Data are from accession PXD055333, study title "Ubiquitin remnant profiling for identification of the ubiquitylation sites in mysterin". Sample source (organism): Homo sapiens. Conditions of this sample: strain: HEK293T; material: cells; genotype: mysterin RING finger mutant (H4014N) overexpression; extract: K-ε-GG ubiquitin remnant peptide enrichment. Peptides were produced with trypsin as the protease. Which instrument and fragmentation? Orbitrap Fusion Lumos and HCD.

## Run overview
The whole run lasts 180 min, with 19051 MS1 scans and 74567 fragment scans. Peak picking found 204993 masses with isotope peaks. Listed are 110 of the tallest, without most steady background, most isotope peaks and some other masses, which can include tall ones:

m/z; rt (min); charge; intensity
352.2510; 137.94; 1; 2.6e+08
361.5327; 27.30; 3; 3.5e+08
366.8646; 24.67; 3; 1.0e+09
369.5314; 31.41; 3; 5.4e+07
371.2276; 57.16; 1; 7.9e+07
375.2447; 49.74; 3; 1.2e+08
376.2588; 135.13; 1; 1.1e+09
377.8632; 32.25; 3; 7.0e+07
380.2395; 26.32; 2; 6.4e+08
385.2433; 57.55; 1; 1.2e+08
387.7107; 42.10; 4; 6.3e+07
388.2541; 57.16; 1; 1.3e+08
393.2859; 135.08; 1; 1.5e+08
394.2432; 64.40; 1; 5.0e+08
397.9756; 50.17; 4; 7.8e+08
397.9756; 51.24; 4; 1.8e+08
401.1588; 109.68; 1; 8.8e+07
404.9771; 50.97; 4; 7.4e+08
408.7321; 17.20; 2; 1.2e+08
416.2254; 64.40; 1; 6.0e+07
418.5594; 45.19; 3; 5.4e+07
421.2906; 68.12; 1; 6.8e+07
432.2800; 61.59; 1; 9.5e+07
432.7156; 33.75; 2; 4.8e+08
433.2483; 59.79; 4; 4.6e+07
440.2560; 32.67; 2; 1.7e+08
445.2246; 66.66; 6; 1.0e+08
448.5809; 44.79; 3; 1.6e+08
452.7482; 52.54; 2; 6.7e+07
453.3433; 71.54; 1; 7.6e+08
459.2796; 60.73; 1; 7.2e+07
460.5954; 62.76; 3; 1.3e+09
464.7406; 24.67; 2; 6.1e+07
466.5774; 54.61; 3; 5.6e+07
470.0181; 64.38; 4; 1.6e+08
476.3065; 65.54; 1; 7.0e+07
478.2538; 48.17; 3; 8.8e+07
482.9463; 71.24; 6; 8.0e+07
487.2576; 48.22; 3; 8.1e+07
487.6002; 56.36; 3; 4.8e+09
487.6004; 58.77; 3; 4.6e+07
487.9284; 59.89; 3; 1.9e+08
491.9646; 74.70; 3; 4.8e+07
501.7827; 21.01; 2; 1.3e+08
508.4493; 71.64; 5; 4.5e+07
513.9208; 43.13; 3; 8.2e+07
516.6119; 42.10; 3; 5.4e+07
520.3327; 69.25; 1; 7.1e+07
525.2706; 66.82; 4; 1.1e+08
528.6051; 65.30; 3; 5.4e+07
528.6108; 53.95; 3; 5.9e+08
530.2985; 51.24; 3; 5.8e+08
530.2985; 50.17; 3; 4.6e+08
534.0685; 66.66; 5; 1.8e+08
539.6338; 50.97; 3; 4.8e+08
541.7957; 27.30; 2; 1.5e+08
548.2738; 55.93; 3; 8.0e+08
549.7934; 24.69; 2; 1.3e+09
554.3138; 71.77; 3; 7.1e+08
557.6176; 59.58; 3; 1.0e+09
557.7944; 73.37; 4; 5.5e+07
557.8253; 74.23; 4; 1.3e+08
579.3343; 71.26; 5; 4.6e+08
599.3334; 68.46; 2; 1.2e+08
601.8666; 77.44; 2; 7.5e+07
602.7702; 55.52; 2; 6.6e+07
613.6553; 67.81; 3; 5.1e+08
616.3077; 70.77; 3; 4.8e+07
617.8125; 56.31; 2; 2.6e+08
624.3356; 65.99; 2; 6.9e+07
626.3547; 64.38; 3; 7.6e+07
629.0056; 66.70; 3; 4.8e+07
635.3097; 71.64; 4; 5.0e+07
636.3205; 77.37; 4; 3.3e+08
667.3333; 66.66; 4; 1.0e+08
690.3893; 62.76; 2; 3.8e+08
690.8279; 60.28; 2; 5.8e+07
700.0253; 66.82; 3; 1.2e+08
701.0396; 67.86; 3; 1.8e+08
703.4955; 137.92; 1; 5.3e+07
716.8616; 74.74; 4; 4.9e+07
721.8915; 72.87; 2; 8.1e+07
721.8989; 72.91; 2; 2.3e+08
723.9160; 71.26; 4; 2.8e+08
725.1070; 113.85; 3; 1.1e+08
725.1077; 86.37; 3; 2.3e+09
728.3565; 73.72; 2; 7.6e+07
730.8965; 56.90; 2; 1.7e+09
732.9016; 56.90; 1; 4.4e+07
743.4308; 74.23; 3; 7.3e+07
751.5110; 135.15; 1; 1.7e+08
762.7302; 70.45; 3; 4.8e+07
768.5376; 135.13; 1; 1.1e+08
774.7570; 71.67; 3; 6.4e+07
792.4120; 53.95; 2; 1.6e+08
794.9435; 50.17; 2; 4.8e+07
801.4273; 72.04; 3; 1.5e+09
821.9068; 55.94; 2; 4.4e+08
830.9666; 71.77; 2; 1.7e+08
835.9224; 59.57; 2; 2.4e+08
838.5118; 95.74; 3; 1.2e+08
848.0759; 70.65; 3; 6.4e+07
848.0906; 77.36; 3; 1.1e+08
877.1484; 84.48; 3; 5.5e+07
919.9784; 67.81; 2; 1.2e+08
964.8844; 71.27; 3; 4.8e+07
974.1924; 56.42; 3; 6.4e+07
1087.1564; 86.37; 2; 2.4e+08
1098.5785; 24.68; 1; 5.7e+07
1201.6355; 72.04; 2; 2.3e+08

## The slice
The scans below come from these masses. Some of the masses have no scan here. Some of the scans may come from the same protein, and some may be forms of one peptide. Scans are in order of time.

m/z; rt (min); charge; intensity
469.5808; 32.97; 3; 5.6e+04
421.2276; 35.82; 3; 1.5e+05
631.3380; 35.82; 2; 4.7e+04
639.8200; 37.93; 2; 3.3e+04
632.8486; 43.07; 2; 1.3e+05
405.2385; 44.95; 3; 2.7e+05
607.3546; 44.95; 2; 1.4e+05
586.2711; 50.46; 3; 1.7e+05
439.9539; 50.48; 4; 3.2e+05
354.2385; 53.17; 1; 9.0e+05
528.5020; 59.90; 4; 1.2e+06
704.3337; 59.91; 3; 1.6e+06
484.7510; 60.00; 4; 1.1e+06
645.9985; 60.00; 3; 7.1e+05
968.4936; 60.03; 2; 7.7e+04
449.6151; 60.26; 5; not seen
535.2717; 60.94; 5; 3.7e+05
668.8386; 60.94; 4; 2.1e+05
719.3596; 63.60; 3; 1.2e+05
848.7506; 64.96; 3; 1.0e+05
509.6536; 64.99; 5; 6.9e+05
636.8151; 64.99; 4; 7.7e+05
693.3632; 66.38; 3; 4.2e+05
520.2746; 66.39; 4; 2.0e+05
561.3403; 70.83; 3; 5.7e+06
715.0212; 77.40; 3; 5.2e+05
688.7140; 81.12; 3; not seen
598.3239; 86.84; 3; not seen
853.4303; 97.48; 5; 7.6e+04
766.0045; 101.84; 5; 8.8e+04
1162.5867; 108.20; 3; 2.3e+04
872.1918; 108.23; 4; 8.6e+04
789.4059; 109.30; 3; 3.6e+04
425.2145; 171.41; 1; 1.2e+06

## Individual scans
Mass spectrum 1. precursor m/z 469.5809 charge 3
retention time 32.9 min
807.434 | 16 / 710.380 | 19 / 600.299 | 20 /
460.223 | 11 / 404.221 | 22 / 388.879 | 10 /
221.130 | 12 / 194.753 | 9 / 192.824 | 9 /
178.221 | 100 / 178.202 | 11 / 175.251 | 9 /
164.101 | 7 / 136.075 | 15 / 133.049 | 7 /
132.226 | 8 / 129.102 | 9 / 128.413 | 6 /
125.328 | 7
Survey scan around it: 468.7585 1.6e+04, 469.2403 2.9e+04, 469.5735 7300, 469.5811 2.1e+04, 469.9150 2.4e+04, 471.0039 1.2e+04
Ion assignments:
710.380  y_5
807.434  y_6 +P
404.221  y_6 2+
600.299  b_5
129.102  y_1-H2O
136.075  immonium Y
Best hit: KNEEVPGYTK(+114.04)K, 0.55; alternatively KNEEVPGYTKK(+114.04), 0.05; alternatively anything else, 0.40
Positional isomers that this scan does not fully resolve.
Source protein: 5'-3' exoribonuclease 1 (XRN1, Q8IZH2), if the peptide is right

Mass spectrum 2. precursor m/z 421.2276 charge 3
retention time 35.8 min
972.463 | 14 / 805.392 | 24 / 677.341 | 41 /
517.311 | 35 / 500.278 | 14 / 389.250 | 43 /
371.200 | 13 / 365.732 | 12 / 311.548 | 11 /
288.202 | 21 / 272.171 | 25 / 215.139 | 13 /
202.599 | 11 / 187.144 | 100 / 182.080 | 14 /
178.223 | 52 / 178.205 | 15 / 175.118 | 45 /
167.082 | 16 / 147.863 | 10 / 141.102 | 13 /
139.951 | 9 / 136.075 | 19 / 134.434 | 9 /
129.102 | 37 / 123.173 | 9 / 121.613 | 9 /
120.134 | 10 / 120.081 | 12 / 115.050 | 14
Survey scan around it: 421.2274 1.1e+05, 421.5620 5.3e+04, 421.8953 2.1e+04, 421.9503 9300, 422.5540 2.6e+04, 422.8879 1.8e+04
Ion assignments:
175.118  y_1 +R
288.202  y_2 +L
389.250  y_3 +T
517.311  y_4 +Q
677.341  y_5 +C(+57.02)
805.392  y_6 +Q
215.139  b_2 +TL
500.278  y_4-NH3
187.144  a_2
Best hit: TLK(+114.04)QC(+57.02)QTLR, 0.99
Source protein: Lysine-specific demethylase 6A (KDM6A, O15550)

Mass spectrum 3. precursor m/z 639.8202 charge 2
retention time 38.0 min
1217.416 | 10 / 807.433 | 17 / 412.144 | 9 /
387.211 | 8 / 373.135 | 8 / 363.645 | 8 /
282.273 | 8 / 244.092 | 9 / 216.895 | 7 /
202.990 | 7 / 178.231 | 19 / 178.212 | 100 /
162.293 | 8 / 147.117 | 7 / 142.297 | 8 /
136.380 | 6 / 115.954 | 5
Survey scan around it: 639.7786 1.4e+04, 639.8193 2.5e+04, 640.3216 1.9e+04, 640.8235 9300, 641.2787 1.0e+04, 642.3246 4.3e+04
Ion assignments:
807.433  y_6
244.092  b_2 +NE
373.135  b_3 +E
Best hit: NEEVPGYTK(+114.04)K, 0.85; alternatively anything else, 0.15
Source protein: 5'-3' exoribonuclease 1 (XRN1, Q8IZH2)

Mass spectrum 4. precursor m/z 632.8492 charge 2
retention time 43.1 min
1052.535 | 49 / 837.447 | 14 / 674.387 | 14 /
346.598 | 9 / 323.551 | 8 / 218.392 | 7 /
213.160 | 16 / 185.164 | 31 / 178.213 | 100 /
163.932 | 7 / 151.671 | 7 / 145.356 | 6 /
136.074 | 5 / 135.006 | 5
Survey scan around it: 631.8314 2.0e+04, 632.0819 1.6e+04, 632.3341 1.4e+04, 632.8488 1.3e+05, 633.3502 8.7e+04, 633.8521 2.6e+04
Ion assignments:
674.387  y_5
837.447  y_6 +Y
1052.535  y_9 +SGA
213.160  b_2 +IV
185.164  a_2
136.074  immonium Y
Best hit: IVSGAYDGK(+114.04)IK, 0.75; alternatively IVSGAYDGKIK(+114.04), 0.10
Positional isomers that this scan does not fully resolve.
Source protein: F-box/WD repeat-containing protein 11 (FBXW11, Q9UKB1) (or a close relative)

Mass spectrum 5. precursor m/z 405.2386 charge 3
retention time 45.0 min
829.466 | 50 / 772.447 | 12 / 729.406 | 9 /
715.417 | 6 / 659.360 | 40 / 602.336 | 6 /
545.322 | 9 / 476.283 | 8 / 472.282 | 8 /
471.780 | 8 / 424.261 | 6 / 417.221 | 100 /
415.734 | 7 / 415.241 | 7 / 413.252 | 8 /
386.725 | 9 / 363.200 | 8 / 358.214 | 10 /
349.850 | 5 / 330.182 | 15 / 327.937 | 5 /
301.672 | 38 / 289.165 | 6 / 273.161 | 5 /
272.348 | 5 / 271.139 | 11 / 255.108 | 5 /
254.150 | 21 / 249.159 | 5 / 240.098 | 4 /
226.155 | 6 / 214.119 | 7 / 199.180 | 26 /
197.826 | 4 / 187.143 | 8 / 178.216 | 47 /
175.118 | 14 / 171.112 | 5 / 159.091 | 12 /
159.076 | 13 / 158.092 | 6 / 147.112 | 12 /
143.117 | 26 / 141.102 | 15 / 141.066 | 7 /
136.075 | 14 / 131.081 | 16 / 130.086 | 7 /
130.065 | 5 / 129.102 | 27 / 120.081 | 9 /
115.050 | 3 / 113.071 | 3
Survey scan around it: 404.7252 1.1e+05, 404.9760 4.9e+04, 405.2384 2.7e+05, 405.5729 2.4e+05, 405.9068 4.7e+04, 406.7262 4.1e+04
Ion assignments:
175.118  y_1 +R
289.165  y_2 +N
417.221  y_4 +GA
659.360  y_5 +K(+114.04)
330.182  y_5 2+
772.447  y_6 +I
386.725  y_6 2+
829.466  y_7 +G
415.241  y_7 2+
471.780  y_8 2+ +I
159.076  b_2 +GT
158.092  y_1-NH3
141.066  b_2-H2O
254.150  b_3-H2O
424.261  b_5-H2O
131.081  a_2
143.117  int. IG-CO
171.112  int. IG
413.252  int. GIK(+114.04)
472.282  y_8 2+ isotope
Best hit: GTIIGIK(+114.04)GANR, 0.99
Source protein: 5'-3' exoribonuclease 1 (XRN1, Q8IZH2)

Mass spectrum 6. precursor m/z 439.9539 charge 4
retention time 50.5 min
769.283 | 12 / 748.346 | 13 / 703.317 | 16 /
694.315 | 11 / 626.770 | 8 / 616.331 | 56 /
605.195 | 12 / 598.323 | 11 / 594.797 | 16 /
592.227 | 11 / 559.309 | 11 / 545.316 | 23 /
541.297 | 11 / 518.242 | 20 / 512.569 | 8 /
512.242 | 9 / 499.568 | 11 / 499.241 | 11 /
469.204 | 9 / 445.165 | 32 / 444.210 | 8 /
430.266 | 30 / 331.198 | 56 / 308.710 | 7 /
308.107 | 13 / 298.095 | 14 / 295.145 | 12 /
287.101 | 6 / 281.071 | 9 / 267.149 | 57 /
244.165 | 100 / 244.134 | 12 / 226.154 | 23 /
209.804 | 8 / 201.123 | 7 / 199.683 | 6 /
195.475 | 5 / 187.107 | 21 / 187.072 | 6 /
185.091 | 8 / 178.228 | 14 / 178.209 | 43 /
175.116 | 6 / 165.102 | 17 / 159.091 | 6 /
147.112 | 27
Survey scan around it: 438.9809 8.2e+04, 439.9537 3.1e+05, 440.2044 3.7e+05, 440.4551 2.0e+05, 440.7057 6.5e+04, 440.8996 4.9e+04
Ion assignments:
147.112  y_1 +K
244.165  y_2 +P
331.198  y_3 +S
430.266  y_4 +V
559.309  y_5 +E
616.331  y_6 +G
295.145  b_2 +FF
226.154  y_2-H2O
541.297  y_5-H2O
598.323  y_6-H2O
267.149  a_2
185.091  int. SP
187.072  int. GE
187.107  int. VS
298.095  int. C(+57.02)H
308.107  int. FC(+57.02)
445.165  int. FC(+57.02)H
605.195  int. C(+57.02)HFC(+57.02)
Best hit: FFC(+57.02)HFC(+57.02)K(+114.04)GEVSPK, 0.99
Source protein: E3 ubiquitin-protein ligase RNF115 (RNF115, Q9Y4L5)

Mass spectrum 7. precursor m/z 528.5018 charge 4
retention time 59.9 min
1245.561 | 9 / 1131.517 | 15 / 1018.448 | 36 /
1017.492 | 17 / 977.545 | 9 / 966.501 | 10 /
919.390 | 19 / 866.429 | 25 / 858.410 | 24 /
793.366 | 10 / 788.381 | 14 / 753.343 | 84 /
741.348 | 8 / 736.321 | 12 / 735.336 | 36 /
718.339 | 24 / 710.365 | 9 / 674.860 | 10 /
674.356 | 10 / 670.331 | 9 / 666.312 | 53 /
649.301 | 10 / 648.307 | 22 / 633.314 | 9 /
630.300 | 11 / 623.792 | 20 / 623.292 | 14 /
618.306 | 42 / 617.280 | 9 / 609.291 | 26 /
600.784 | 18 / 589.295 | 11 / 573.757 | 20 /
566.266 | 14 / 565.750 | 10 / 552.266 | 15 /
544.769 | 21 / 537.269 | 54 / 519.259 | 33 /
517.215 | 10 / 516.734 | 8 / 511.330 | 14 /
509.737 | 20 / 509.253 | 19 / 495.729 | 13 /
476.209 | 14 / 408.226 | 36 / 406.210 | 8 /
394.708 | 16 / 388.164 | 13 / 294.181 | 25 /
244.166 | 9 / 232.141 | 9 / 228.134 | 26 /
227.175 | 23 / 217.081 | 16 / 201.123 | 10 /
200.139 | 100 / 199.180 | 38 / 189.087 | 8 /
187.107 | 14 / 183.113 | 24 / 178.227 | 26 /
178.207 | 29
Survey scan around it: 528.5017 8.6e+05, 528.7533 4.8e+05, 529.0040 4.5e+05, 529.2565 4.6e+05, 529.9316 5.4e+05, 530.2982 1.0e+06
Ion assignments:
294.181  y_2 +FK
408.226  y_3 +N
537.269  y_4 +E
666.312  y_5 +E
753.343  y_6 +S
866.429  y_7 +L
741.348  y_12 2+
228.134  b_2 +NL
388.164  b_3 +C(+57.02)
630.300  b_4 +K(+114.04)
793.366  b_5 +Y
573.757  b_8 2+ +SHE
1245.561  b_9 +V
623.292  b_9 2+
519.259  y_4-H2O
648.307  y_5-H2O
735.336  y_6-H2O
736.321  y_6-NH3
200.139  a_2
183.113  int. LS-H2O
189.087  int. SE-CO
201.123  int. LS
217.081  int. SE
406.210  int. K(+114.04)Y
623.792  b_9 2+ isotope
Best hit: NLC(+57.02)K(+114.04)YSHEVLSEENFK, 0.99
Source protein: Zinc finger CCCH-type antiviral protein 1 (ZC3HAV1, Q7Z2W4)

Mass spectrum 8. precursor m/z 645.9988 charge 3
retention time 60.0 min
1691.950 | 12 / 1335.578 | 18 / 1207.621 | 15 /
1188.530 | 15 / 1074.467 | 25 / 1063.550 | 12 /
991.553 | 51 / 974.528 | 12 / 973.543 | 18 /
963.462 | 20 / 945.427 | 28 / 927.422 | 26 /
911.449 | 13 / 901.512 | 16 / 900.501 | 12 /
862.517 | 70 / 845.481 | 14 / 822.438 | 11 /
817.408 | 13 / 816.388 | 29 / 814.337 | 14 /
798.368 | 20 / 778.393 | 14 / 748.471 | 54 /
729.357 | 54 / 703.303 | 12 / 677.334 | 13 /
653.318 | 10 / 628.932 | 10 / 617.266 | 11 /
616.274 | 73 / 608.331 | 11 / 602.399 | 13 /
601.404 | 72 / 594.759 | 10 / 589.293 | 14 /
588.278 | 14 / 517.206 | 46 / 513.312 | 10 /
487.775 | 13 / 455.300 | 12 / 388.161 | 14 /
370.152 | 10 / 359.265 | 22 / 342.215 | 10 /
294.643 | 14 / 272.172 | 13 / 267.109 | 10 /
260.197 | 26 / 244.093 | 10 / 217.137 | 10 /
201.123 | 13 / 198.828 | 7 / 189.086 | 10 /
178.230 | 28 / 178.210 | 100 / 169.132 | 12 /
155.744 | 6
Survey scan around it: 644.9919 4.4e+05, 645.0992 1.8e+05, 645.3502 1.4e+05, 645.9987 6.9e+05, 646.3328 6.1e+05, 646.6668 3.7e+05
Ion assignments:
260.197  y_2 +LK
359.265  y_3 +V
601.404  y_4 +K(+114.04)
748.471  y_5 +F
862.517  y_6 +N
991.553  y_7 +E
1207.621  y_9 +SE
388.161  b_3 +YSH
517.206  b_4 +E
616.274  b_5 +V
729.357  b_6 +L
816.388  b_7 +S
945.427  b_8 +E
1074.467  b_9 +E
1188.530  b_10 +N
594.759  b_10 2+
1335.578  b_11 +F
845.481  y_6-NH3
973.543  y_7-H2O
974.528  y_7-NH3
487.775  y_7-NH3 2+
370.152  b_3-H2O
798.368  b_7-H2O
927.422  b_8-H2O
588.278  a_5
201.123  int. LS
244.093  int. EN
267.109  int. HE
342.215  int. K(+114.04)V
455.300  int. K(+114.04)VL
Best hit: YSHEVLSEENFK(+114.04)VLK, 0.98
Source protein: Zinc finger CCCH-type antiviral protein 1 (ZC3HAV1, Q7Z2W4)

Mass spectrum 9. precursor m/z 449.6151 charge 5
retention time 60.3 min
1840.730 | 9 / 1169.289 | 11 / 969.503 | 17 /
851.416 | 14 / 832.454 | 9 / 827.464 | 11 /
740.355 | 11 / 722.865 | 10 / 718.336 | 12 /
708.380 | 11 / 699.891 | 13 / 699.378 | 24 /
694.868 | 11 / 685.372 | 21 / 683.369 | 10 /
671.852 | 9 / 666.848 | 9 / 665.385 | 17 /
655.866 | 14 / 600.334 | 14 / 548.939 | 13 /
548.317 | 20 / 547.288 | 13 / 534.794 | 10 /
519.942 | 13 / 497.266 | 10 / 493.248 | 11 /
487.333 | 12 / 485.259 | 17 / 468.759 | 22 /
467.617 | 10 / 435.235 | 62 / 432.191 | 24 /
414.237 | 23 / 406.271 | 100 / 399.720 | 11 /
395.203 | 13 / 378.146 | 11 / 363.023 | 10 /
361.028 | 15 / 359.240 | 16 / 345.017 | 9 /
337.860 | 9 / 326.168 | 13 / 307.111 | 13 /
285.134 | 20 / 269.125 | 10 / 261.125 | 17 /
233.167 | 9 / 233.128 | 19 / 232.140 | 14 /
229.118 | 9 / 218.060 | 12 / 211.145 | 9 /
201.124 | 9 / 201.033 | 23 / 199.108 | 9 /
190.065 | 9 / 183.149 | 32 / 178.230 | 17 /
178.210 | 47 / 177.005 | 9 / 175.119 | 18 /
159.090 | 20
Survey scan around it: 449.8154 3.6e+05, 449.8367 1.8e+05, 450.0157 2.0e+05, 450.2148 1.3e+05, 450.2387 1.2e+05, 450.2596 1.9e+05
Ion assignments:
175.119  y_1 +R
435.235  y_3 +PY
548.317  y_4 +L
685.372  y_5 +H
832.454  y_6 +F
969.503  y_7 +H
485.259  y_7 2+
534.794  y_8 2+ +V
655.866  y_9 2+ +K(+114.04)
699.378  y_10 2+ +S
548.939  y_12 3+ +SC(+57.02)
851.416  y_13 2+ +G
218.060  b_2 +GC(+57.02)
190.065  a_2
326.168  int. PLN(+0.98)
Best hit: GC(+57.02)PLN(+0.98)GSC(+57.02)SK(+114.04)VHFHLPYR, 0.90
Source protein: Zinc finger CCCH-type antiviral protein 1 (ZC3HAV1, Q7Z2W4)

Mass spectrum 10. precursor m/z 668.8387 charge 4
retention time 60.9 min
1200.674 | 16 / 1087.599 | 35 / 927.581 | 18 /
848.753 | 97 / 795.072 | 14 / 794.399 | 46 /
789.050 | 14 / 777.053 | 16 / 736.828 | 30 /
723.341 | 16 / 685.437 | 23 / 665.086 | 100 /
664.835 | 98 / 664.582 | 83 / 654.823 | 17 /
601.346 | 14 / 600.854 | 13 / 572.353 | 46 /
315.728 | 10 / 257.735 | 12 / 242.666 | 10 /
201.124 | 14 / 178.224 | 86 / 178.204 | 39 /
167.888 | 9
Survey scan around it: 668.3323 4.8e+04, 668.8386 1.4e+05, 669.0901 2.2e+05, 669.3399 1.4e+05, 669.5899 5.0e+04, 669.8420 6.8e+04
Ion assignments:
572.353  y_5
685.437  y_6 +L
927.581  y_7 +K(+114.04)
1087.599  y_8 +C(+57.02)
1200.674  y_9 +L
600.854  y_9 2+
794.399  y_18 3+
848.753  y_19 3+ +Y
736.828  b_11 2+
664.582  prec-NH3 4+
664.835  prec-NH3 4+ isotope
665.086  prec-NH3 4+ 2nd isotope
Best hit: KYC(+57.02)QRPC(+57.02)DNLHLC(+57.02)K(+114.04)LNLLGR, 0.90
Source protein: Zinc finger CCCH-type antiviral protein 1 (ZC3HAV1, Q7Z2W4)

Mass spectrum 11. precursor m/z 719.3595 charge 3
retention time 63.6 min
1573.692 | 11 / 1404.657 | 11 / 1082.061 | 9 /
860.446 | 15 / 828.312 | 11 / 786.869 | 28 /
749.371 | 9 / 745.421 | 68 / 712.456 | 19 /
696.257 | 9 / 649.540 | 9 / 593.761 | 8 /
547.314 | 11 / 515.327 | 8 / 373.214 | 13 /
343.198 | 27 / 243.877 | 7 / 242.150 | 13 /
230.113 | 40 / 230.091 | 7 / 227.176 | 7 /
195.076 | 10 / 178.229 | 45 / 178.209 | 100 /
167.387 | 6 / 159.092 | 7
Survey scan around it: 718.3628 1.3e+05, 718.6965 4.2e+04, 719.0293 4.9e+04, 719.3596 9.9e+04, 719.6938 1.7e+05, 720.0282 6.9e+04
Ion assignments:
745.421  y_6
373.214  y_6 2+
860.446  y_7 +D
786.869  y_13 2+
230.113  b_2 +TQ
343.198  b_3 +L
227.176  int. LL
242.150  int. QL
159.092  immonium W
Best hit: TQLLQPADENWDPTGTK(+114.04)K, 0.80; alternatively TQLLQPADENWDPTGTKK(+114.04), 0.10
Positional isomers that this scan does not fully resolve.
Source protein: Lysine-specific demethylase 6A (KDM6A, O15550) (or a close relative)

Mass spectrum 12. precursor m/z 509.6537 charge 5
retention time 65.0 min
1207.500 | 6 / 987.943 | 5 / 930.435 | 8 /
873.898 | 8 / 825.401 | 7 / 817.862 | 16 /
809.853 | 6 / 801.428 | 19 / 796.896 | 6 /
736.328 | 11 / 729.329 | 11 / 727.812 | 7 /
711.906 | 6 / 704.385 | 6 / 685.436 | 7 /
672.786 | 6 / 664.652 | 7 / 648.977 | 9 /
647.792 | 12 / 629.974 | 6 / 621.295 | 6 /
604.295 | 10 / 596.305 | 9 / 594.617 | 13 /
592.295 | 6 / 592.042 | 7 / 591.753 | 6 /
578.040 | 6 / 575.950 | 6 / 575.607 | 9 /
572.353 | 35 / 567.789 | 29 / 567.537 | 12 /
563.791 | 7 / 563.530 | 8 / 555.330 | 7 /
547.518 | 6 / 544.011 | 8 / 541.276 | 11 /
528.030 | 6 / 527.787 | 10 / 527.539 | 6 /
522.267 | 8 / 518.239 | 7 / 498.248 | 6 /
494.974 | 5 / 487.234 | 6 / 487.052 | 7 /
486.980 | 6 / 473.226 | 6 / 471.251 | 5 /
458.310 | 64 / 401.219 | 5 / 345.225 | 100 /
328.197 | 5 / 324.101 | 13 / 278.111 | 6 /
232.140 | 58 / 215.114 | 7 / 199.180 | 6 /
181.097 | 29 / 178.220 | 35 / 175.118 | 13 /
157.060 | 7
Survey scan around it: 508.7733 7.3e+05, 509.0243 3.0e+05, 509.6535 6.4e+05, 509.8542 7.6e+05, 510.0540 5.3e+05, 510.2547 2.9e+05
Compared with scan 10, the neutral mass is about 128.09 Da lighter. Shared peaks include scan 10's y_5 and y_6. Shifted by that mass, divided by the ion's charge: scan 10's b_11 2+ to 672.786 (b_10 2+ here).
Ion assignments:
175.118  y_1 +R
232.140  y_2 +G
345.225  y_3 +L
458.310  y_4 +L
572.353  y_5 +N
685.436  y_6 +L
324.101  b_2 +YC(+57.02)
1207.500  b_9
672.786  b_10 2+ +H
729.329  b_11 2+ +L
215.114  y_2-NH3
328.197  y_3-NH3
555.330  y_5-NH3
Best hit: YC(+57.02)QRPC(+57.02)DNLHLC(+57.02)K(+114.04)LNLLGR, 0.99
Source protein: Zinc finger CCCH-type antiviral protein 1 (ZC3HAV1, Q7Z2W4)

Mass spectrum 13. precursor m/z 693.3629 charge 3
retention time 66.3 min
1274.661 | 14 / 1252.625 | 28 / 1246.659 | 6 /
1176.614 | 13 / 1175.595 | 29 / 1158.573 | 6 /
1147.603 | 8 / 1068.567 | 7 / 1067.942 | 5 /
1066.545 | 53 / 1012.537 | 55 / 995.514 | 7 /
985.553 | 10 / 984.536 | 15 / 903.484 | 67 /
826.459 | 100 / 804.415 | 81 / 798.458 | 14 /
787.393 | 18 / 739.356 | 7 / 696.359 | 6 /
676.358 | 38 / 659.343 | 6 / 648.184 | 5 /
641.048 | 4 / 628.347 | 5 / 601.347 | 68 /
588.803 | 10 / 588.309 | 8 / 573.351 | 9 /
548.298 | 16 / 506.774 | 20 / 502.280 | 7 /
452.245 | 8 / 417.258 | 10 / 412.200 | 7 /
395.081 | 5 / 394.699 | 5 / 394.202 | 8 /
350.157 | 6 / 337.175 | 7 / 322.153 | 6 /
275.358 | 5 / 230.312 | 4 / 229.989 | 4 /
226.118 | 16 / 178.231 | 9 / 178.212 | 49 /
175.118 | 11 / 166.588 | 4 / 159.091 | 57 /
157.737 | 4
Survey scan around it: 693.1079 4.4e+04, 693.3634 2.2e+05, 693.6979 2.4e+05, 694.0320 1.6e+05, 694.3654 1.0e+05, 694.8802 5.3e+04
Ion assignments:
175.118  y_1 +R
417.258  y_2 +K(+114.04)
548.298  y_3 +M
676.358  y_4 +Q
804.415  y_5 +Q
903.484  y_6 +V
452.245  y_6 2+
1066.545  y_7 +Y
1252.625  y_8 +W
502.280  b_4
601.347  b_5 +V
826.459  b_7 +PQ
1012.537  b_8 +W
506.774  b_8 2+
1175.595  b_9 +Y
588.309  b_9 2+
1274.661  b_10 +V
787.393  y_5-NH3
394.202  y_5-NH3 2+
995.514  b_8-NH3
1158.573  b_9-NH3
573.351  a_5
798.458  a_7
984.536  a_8
1147.603  a_9
226.118  int. PQ
412.200  int. PQW
159.091  immonium W
Best hit: RPTFVPQWYVQQMK(+114.04)R, 0.99
Source protein: Zinc finger CCCH-type antiviral protein 1 (ZC3HAV1, Q7Z2W4)

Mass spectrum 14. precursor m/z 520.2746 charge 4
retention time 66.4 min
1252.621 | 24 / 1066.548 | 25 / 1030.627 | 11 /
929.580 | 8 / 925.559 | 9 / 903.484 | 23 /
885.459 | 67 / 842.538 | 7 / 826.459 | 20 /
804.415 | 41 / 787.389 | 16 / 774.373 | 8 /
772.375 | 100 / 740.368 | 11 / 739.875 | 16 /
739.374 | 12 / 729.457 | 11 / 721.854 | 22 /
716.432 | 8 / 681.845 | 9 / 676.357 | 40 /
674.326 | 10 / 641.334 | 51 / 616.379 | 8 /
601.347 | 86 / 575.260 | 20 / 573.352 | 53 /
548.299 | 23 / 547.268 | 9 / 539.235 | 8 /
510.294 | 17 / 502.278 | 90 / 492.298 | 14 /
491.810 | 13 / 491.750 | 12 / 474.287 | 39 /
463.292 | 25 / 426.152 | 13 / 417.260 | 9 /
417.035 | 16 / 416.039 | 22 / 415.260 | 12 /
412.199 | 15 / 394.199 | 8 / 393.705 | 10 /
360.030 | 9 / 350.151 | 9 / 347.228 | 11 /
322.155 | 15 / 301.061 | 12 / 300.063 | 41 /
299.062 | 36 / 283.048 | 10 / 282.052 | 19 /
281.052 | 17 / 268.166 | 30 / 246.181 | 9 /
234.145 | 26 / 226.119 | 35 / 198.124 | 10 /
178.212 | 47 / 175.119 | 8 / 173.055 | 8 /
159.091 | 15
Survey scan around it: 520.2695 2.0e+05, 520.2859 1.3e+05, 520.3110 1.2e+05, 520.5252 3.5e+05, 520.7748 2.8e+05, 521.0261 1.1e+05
The same neutral mass as scan 13, at another charge and at about the same time. The peaks in common include scan 13's y_1, y_2, y_3, y_4, y_5, y_6, y_7 and y_8.
Ion assignments:
175.119  y_1 +R
417.260  y_2 +K(+114.04)
548.299  y_3 +M
676.357  y_4 +Q
804.415  y_5 +Q
903.484  y_6 +V
1066.548  y_7 +Y
1252.621  y_8 +W
739.374  y_10 2+ +PQ
641.334  y_14 3+
502.278  b_4
601.347  b_5 +V
826.459  b_7 +PQ
787.389  y_5-NH3
394.199  y_5-NH3 2+
474.287  a_4
573.352  a_5
412.199  int. PQW
575.260  int. PQWY
674.326  int. PQWYV
159.091  immonium W
739.875  y_10 2+ isotope
Best hit: RPTFVPQWYVQQMK(+114.04)R, 0.99
Source protein: Zinc finger CCCH-type antiviral protein 1 (ZC3HAV1, Q7Z2W4)

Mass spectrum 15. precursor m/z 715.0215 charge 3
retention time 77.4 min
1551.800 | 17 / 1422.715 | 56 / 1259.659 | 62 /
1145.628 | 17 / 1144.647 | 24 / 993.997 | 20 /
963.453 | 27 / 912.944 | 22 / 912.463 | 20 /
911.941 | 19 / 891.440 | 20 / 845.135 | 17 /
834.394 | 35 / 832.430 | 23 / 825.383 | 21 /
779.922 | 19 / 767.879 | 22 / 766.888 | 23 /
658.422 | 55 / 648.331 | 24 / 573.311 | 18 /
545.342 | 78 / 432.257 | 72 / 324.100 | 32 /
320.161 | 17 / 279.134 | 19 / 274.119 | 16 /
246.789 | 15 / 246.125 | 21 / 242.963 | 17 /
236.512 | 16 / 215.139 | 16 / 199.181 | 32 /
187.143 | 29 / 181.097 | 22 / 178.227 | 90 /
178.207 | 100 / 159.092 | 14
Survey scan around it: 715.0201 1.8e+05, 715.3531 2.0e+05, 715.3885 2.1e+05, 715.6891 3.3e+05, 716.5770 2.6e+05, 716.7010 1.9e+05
Ion assignments:
432.257  y_4
545.342  y_5 +I
658.422  y_6 +I
1144.647  y_9 +DEK(+114.04)
1259.659  y_10 +D
1422.715  y_11 +Y
832.430  y_13 2+ +LQ
912.463  y_14 2+ +C(+57.02)
993.997  y_15 2+ +Y
320.161  b_3 +GVY
766.888  y_12-H2O 2+
Best hit: GVYC(+57.02)LQYDDEK(+114.04)IISGLR, 0.99
Source protein: F-box/WD repeat-containing protein 11 (FBXW11, Q9UKB1)

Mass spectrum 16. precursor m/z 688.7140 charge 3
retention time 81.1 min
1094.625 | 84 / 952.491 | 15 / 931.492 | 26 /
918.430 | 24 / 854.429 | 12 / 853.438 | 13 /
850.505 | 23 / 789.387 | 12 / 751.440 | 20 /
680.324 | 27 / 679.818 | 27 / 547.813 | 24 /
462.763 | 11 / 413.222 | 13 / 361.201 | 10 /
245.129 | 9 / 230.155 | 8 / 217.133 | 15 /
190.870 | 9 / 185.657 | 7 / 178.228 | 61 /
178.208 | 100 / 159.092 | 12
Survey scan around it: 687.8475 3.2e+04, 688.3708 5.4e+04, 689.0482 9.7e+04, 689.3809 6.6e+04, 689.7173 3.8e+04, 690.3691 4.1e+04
Ion assignments:
751.440  y_6
850.505  y_7 +V
1094.625  y_9 +PF
547.813  y_9 2+
853.438  b_13 2+
159.092  immonium W
Best hit: QWSK(+114.04)QVVPFVYQTIVK, 0.90
Source protein: 5'-3' exoribonuclease 1 (XRN1, Q8IZH2)

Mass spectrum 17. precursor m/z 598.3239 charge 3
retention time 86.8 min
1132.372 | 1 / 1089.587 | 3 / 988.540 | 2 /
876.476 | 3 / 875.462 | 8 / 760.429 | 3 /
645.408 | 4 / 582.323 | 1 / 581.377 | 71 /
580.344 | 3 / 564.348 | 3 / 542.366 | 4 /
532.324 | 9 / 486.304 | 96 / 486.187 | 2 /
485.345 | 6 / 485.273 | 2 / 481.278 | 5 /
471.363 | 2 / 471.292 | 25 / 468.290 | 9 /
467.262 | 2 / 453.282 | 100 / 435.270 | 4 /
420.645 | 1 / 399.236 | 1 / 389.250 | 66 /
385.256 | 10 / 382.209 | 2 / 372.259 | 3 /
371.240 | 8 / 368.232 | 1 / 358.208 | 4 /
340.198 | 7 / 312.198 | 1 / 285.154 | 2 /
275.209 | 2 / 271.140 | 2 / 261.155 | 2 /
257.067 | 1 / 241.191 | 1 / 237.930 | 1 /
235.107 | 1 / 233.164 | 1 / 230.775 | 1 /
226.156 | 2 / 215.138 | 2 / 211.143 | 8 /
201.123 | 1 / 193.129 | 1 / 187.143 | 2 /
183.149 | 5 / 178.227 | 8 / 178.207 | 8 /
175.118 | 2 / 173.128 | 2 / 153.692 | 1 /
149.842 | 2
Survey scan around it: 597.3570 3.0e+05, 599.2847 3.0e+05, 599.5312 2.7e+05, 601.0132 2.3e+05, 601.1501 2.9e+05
Ion assignments:
175.118  y_1 +R
385.256  y_3 +PL
193.129  y_3 2+
532.324  y_4 +F
645.408  y_5 +L
760.429  y_6 +D
875.462  y_7 +D
988.540  y_8 +L
1089.587  y_9 +T
235.107  b_2 +FS
368.232  y_3-NH3
Best hit: FSNIK(+114.04)TLDDLFPLR, 0.90
Source protein: 5'-3' exoribonuclease 1 (XRN1, Q8IZH2)

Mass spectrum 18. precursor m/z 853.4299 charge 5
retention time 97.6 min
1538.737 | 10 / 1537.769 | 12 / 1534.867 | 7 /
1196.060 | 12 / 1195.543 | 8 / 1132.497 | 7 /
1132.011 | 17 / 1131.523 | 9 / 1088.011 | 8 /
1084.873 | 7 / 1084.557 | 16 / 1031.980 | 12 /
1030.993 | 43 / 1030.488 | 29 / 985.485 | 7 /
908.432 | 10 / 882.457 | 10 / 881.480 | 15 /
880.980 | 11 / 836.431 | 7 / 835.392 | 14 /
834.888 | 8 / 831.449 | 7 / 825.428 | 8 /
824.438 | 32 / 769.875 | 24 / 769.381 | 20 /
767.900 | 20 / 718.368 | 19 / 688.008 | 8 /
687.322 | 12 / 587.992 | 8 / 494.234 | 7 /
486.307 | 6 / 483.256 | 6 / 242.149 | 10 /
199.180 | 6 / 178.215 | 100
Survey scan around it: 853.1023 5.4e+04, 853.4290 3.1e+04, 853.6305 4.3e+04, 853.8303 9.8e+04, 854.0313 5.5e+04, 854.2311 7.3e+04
Ion assignments:
1537.769  y_12
769.381  y_12 2+
834.888  y_13 2+ +M
908.432  y_14 2+ +F
1030.488  y_16 2+ +PF
687.322  y_16 3+
1088.011  y_17 2+ +D
1131.523  y_18 2+ +S
1195.543  y_19 2+ +Q
494.234  b_4
718.368  b_13 2+
767.900  b_14 2+ +V
824.438  b_15 2+ +L
880.980  b_16 2+ +L
835.392  y_13 2+ isotope
881.480  b_16 2+ isotope
1030.993  y_16 2+ isotope
Best hit: NHELSGLNKEELAVLLLQSDPFFMPEIC(+57.02)K(+114.04)SYKGEGR, 0.45; alternatively NHELSGLNKEELAVLLLQSDPFFMPEIC(+57.02)KSYK(+114.04)GEGR, 0.40
Positional isomers that this scan does not fully resolve.
Source protein: Zinc finger CCCH-type antiviral protein 1 (ZC3HAV1, Q7Z2W4)

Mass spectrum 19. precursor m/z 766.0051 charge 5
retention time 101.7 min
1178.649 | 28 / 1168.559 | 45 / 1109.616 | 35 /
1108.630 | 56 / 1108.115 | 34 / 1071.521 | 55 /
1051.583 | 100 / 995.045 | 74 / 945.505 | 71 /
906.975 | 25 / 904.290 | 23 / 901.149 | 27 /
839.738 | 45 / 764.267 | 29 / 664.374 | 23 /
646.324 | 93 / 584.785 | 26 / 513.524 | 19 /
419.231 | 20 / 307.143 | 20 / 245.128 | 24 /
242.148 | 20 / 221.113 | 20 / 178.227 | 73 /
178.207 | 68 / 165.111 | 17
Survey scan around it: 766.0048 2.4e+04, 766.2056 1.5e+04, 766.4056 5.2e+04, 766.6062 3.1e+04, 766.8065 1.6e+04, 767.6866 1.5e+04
Ion assignments:
307.143  y_2 +C(+57.02)K
646.324  y_5 +PEI
1071.521  y_8 +FFM
1168.559  y_9 +P
584.785  y_9 2+
945.505  b_16 2+
995.045  b_17 2+ +V
1051.583  b_18 2+ +L
1108.115  b_19 2+ +L
242.148  int. LQ
245.128  int. PF
Best hit: VLKNHELSGLNK(+114.04)EELAVLLLQSDPFFMPEIC(+57.02)K, 0.50; alternatively VLK(+114.04)NHELSGLNKEELAVLLLQSDPFFMPEIC(+57.02)K, 0.40
Positional isomers that this scan does not fully resolve.
Source protein: Zinc finger CCCH-type antiviral protein 1 (ZC3HAV1, Q7Z2W4)

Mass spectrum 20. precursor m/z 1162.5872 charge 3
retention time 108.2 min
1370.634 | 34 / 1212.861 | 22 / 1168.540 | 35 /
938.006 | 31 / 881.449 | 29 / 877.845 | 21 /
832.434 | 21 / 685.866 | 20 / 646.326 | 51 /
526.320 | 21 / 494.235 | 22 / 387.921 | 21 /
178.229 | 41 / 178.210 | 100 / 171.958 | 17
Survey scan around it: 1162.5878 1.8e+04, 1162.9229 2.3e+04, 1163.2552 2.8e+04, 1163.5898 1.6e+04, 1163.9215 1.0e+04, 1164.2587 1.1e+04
Ion assignments:
646.326  y_5
1168.540  y_9
1370.634  y_11 +SD
494.235  b_4
881.449  b_15 2+
938.006  b_16 2+ +L
Best hit: NHELSGLNK(+114.04)EELAVLLLQSDPFFMPEIC(+57.02)K, 0.60; alternatively anything else, 0.40
Source protein: Zinc finger CCCH-type antiviral protein 1 (ZC3HAV1, Q7Z2W4), if the peptide is right

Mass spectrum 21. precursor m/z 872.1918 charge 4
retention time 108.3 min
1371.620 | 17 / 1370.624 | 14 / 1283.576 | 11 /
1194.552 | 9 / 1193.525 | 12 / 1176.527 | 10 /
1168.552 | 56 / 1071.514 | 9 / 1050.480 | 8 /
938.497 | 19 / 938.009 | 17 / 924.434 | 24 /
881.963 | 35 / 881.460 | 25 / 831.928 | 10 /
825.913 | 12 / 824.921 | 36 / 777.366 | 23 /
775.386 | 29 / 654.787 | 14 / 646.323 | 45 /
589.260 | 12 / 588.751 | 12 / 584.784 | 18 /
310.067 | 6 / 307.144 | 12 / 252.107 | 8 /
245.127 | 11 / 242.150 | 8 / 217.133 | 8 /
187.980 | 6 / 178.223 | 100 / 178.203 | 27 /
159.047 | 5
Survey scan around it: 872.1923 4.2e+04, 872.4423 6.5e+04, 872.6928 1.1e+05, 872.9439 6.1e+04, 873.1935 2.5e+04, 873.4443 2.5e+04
Ion assignments:
307.144  y_2 +C(+57.02)K
646.323  y_5 +PEI
777.366  y_6 +M
924.434  y_7 +F
1071.514  y_8 +F
1168.552  y_9 +P
584.784  y_9 2+
1283.576  y_10 +D
1370.624  y_11 +S
252.107  b_2 +NH
775.386  b_13 2+
824.921  b_14 2+ +V
881.460  b_15 2+ +L
938.009  b_16 2+ +L
217.133  int. PF-CO
242.150  int. LQ
245.127  int. PF
881.963  b_15 2+ isotope
1371.620  y_11 isotope
Best hit: NHELSGLNK(+114.04)EELAVLLLQSDPFFMPEIC(+57.02)K, 0.90
Source protein: Zinc finger CCCH-type antiviral protein 1 (ZC3HAV1, Q7Z2W4)

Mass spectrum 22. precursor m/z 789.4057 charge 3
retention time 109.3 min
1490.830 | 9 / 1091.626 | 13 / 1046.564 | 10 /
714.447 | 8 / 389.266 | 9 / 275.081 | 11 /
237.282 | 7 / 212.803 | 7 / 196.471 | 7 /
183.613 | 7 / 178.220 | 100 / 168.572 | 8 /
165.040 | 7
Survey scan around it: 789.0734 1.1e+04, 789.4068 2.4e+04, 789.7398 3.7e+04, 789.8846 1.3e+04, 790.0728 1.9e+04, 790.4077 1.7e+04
Ion assignments:
714.447  y_7
1091.626  y_10 +MFV
1046.564  y_18 2+
275.081  b_2 +NC(+57.02)
Best hit: NC(+57.02)PYDAK(+114.04)NVVMFVAQVLVGK, 0.60; alternatively anything else, 0.40
Source protein: Zinc finger CCCH-type antiviral protein 1 (ZC3HAV1, Q7Z2W4), if the peptide is right

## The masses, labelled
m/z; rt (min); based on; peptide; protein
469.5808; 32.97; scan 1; KNEEVPGYTK(+114.04)K (uncertain); XRN1, if the peptide is right
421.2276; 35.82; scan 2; TLK(+114.04)QC(+57.02)QTLR; KDM6A
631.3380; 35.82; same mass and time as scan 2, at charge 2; TLK(+114.04)QC(+57.02)QTLR; KDM6A
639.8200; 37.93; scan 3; NEEVPGYTK(+114.04)K; XRN1
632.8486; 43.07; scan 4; IVSGAYDGK(+114.04)IK (site uncertain); FBXW11 (or a close relative)
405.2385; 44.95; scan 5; GTIIGIK(+114.04)GANR; XRN1
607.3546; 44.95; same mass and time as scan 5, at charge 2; GTIIGIK(+114.04)GANR; XRN1
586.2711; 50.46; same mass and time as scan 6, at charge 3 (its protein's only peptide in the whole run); FFC(+57.02)HFC(+57.02)K(+114.04)GEVSPK; RNF115 (rests on one peptide)
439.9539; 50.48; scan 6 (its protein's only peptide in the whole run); FFC(+57.02)HFC(+57.02)K(+114.04)GEVSPK; RNF115 (rests on one peptide)
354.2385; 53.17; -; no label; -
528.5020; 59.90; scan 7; NLC(+57.02)K(+114.04)YSHEVLSEENFK; ZC3HAV1
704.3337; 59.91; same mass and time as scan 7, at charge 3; NLC(+57.02)K(+114.04)YSHEVLSEENFK; ZC3HAV1
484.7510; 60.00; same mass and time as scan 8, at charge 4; YSHEVLSEENFK(+114.04)VLK; ZC3HAV1
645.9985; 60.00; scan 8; YSHEVLSEENFK(+114.04)VLK; ZC3HAV1
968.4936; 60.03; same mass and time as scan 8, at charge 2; YSHEVLSEENFK(+114.04)VLK; ZC3HAV1
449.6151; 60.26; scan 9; GC(+57.02)PLN(+0.98)GSC(+57.02)SK(+114.04)VHFHLPYR; ZC3HAV1
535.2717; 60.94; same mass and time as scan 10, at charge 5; KYC(+57.02)QRPC(+57.02)DNLHLC(+57.02)K(+114.04)LNLLGR; ZC3HAV1
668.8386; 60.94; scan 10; KYC(+57.02)QRPC(+57.02)DNLHLC(+57.02)K(+114.04)LNLLGR; ZC3HAV1
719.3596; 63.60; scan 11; TQLLQPADENWDPTGTK(+114.04)K (site uncertain); KDM6A (or a close relative)
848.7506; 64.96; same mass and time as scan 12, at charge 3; YC(+57.02)QRPC(+57.02)DNLHLC(+57.02)K(+114.04)LNLLGR; ZC3HAV1
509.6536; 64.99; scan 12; YC(+57.02)QRPC(+57.02)DNLHLC(+57.02)K(+114.04)LNLLGR; ZC3HAV1
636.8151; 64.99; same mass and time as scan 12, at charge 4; YC(+57.02)QRPC(+57.02)DNLHLC(+57.02)K(+114.04)LNLLGR; ZC3HAV1
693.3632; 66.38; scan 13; RPTFVPQWYVQQMK(+114.04)R; ZC3HAV1
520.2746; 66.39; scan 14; RPTFVPQWYVQQMK(+114.04)R; ZC3HAV1
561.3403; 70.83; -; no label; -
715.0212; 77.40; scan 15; GVYC(+57.02)LQYDDEK(+114.04)IISGLR; FBXW11
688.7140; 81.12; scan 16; QWSK(+114.04)QVVPFVYQTIVK; XRN1
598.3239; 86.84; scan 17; FSNIK(+114.04)TLDDLFPLR; XRN1
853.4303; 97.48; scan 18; NHELSGLNKEELAVLLLQSDPFFMPEIC(+57.02)K(+114.04)SYKGEGR (site uncertain); ZC3HAV1
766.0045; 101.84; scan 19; VLKNHELSGLNK(+114.04)EELAVLLLQSDPFFMPEIC(+57.02)K (site uncertain); ZC3HAV1
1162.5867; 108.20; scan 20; NHELSGLNK(+114.04)EELAVLLLQSDPFFMPEIC(+57.02)K (uncertain); ZC3HAV1, if the peptide is right
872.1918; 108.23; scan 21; NHELSGLNK(+114.04)EELAVLLLQSDPFFMPEIC(+57.02)K; ZC3HAV1
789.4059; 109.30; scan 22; NC(+57.02)PYDAK(+114.04)NVVMFVAQVLVGK (uncertain); ZC3HAV1, if the peptide is right
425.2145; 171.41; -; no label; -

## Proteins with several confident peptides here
- Scans 2 and 11: 2 peptides of Lysine-specific demethylase 6A (KDM6A, O15550). These scans cover residues 1002-1019 and 1299-1307 of its 1401 residues. 1 of the peptides could also come from a close relative.
- Scans 3, 5, 16 and 17: 4 peptides of 5'-3' exoribonuclease 1 (XRN1, Q8IZH2). These scans cover residues 819-834, 843-856, 963-972 and 1124-1134 of its 1706 residues. Scan 1 may belong here too.
- Scans 4 and 15: 2 peptides of F-box/WD repeat-containing protein 11 (FBXW11, Q9UKB1). These scans cover residues 242-258 and 456-466 of its 542 residues. 1 of the peptides could also come from a close relative.
- Scans 7, 8, 9, 10, 12, 13, 14, 18, 19 and 21: 9 peptides of Zinc finger CCCH-type antiviral protein 1 (ZC3HAV1, Q7Z2W4). These scans cover residues 76-95, 104-158, 520-537 and 682-696 of its 902 residues. Scans 20 and 22 may belong here too.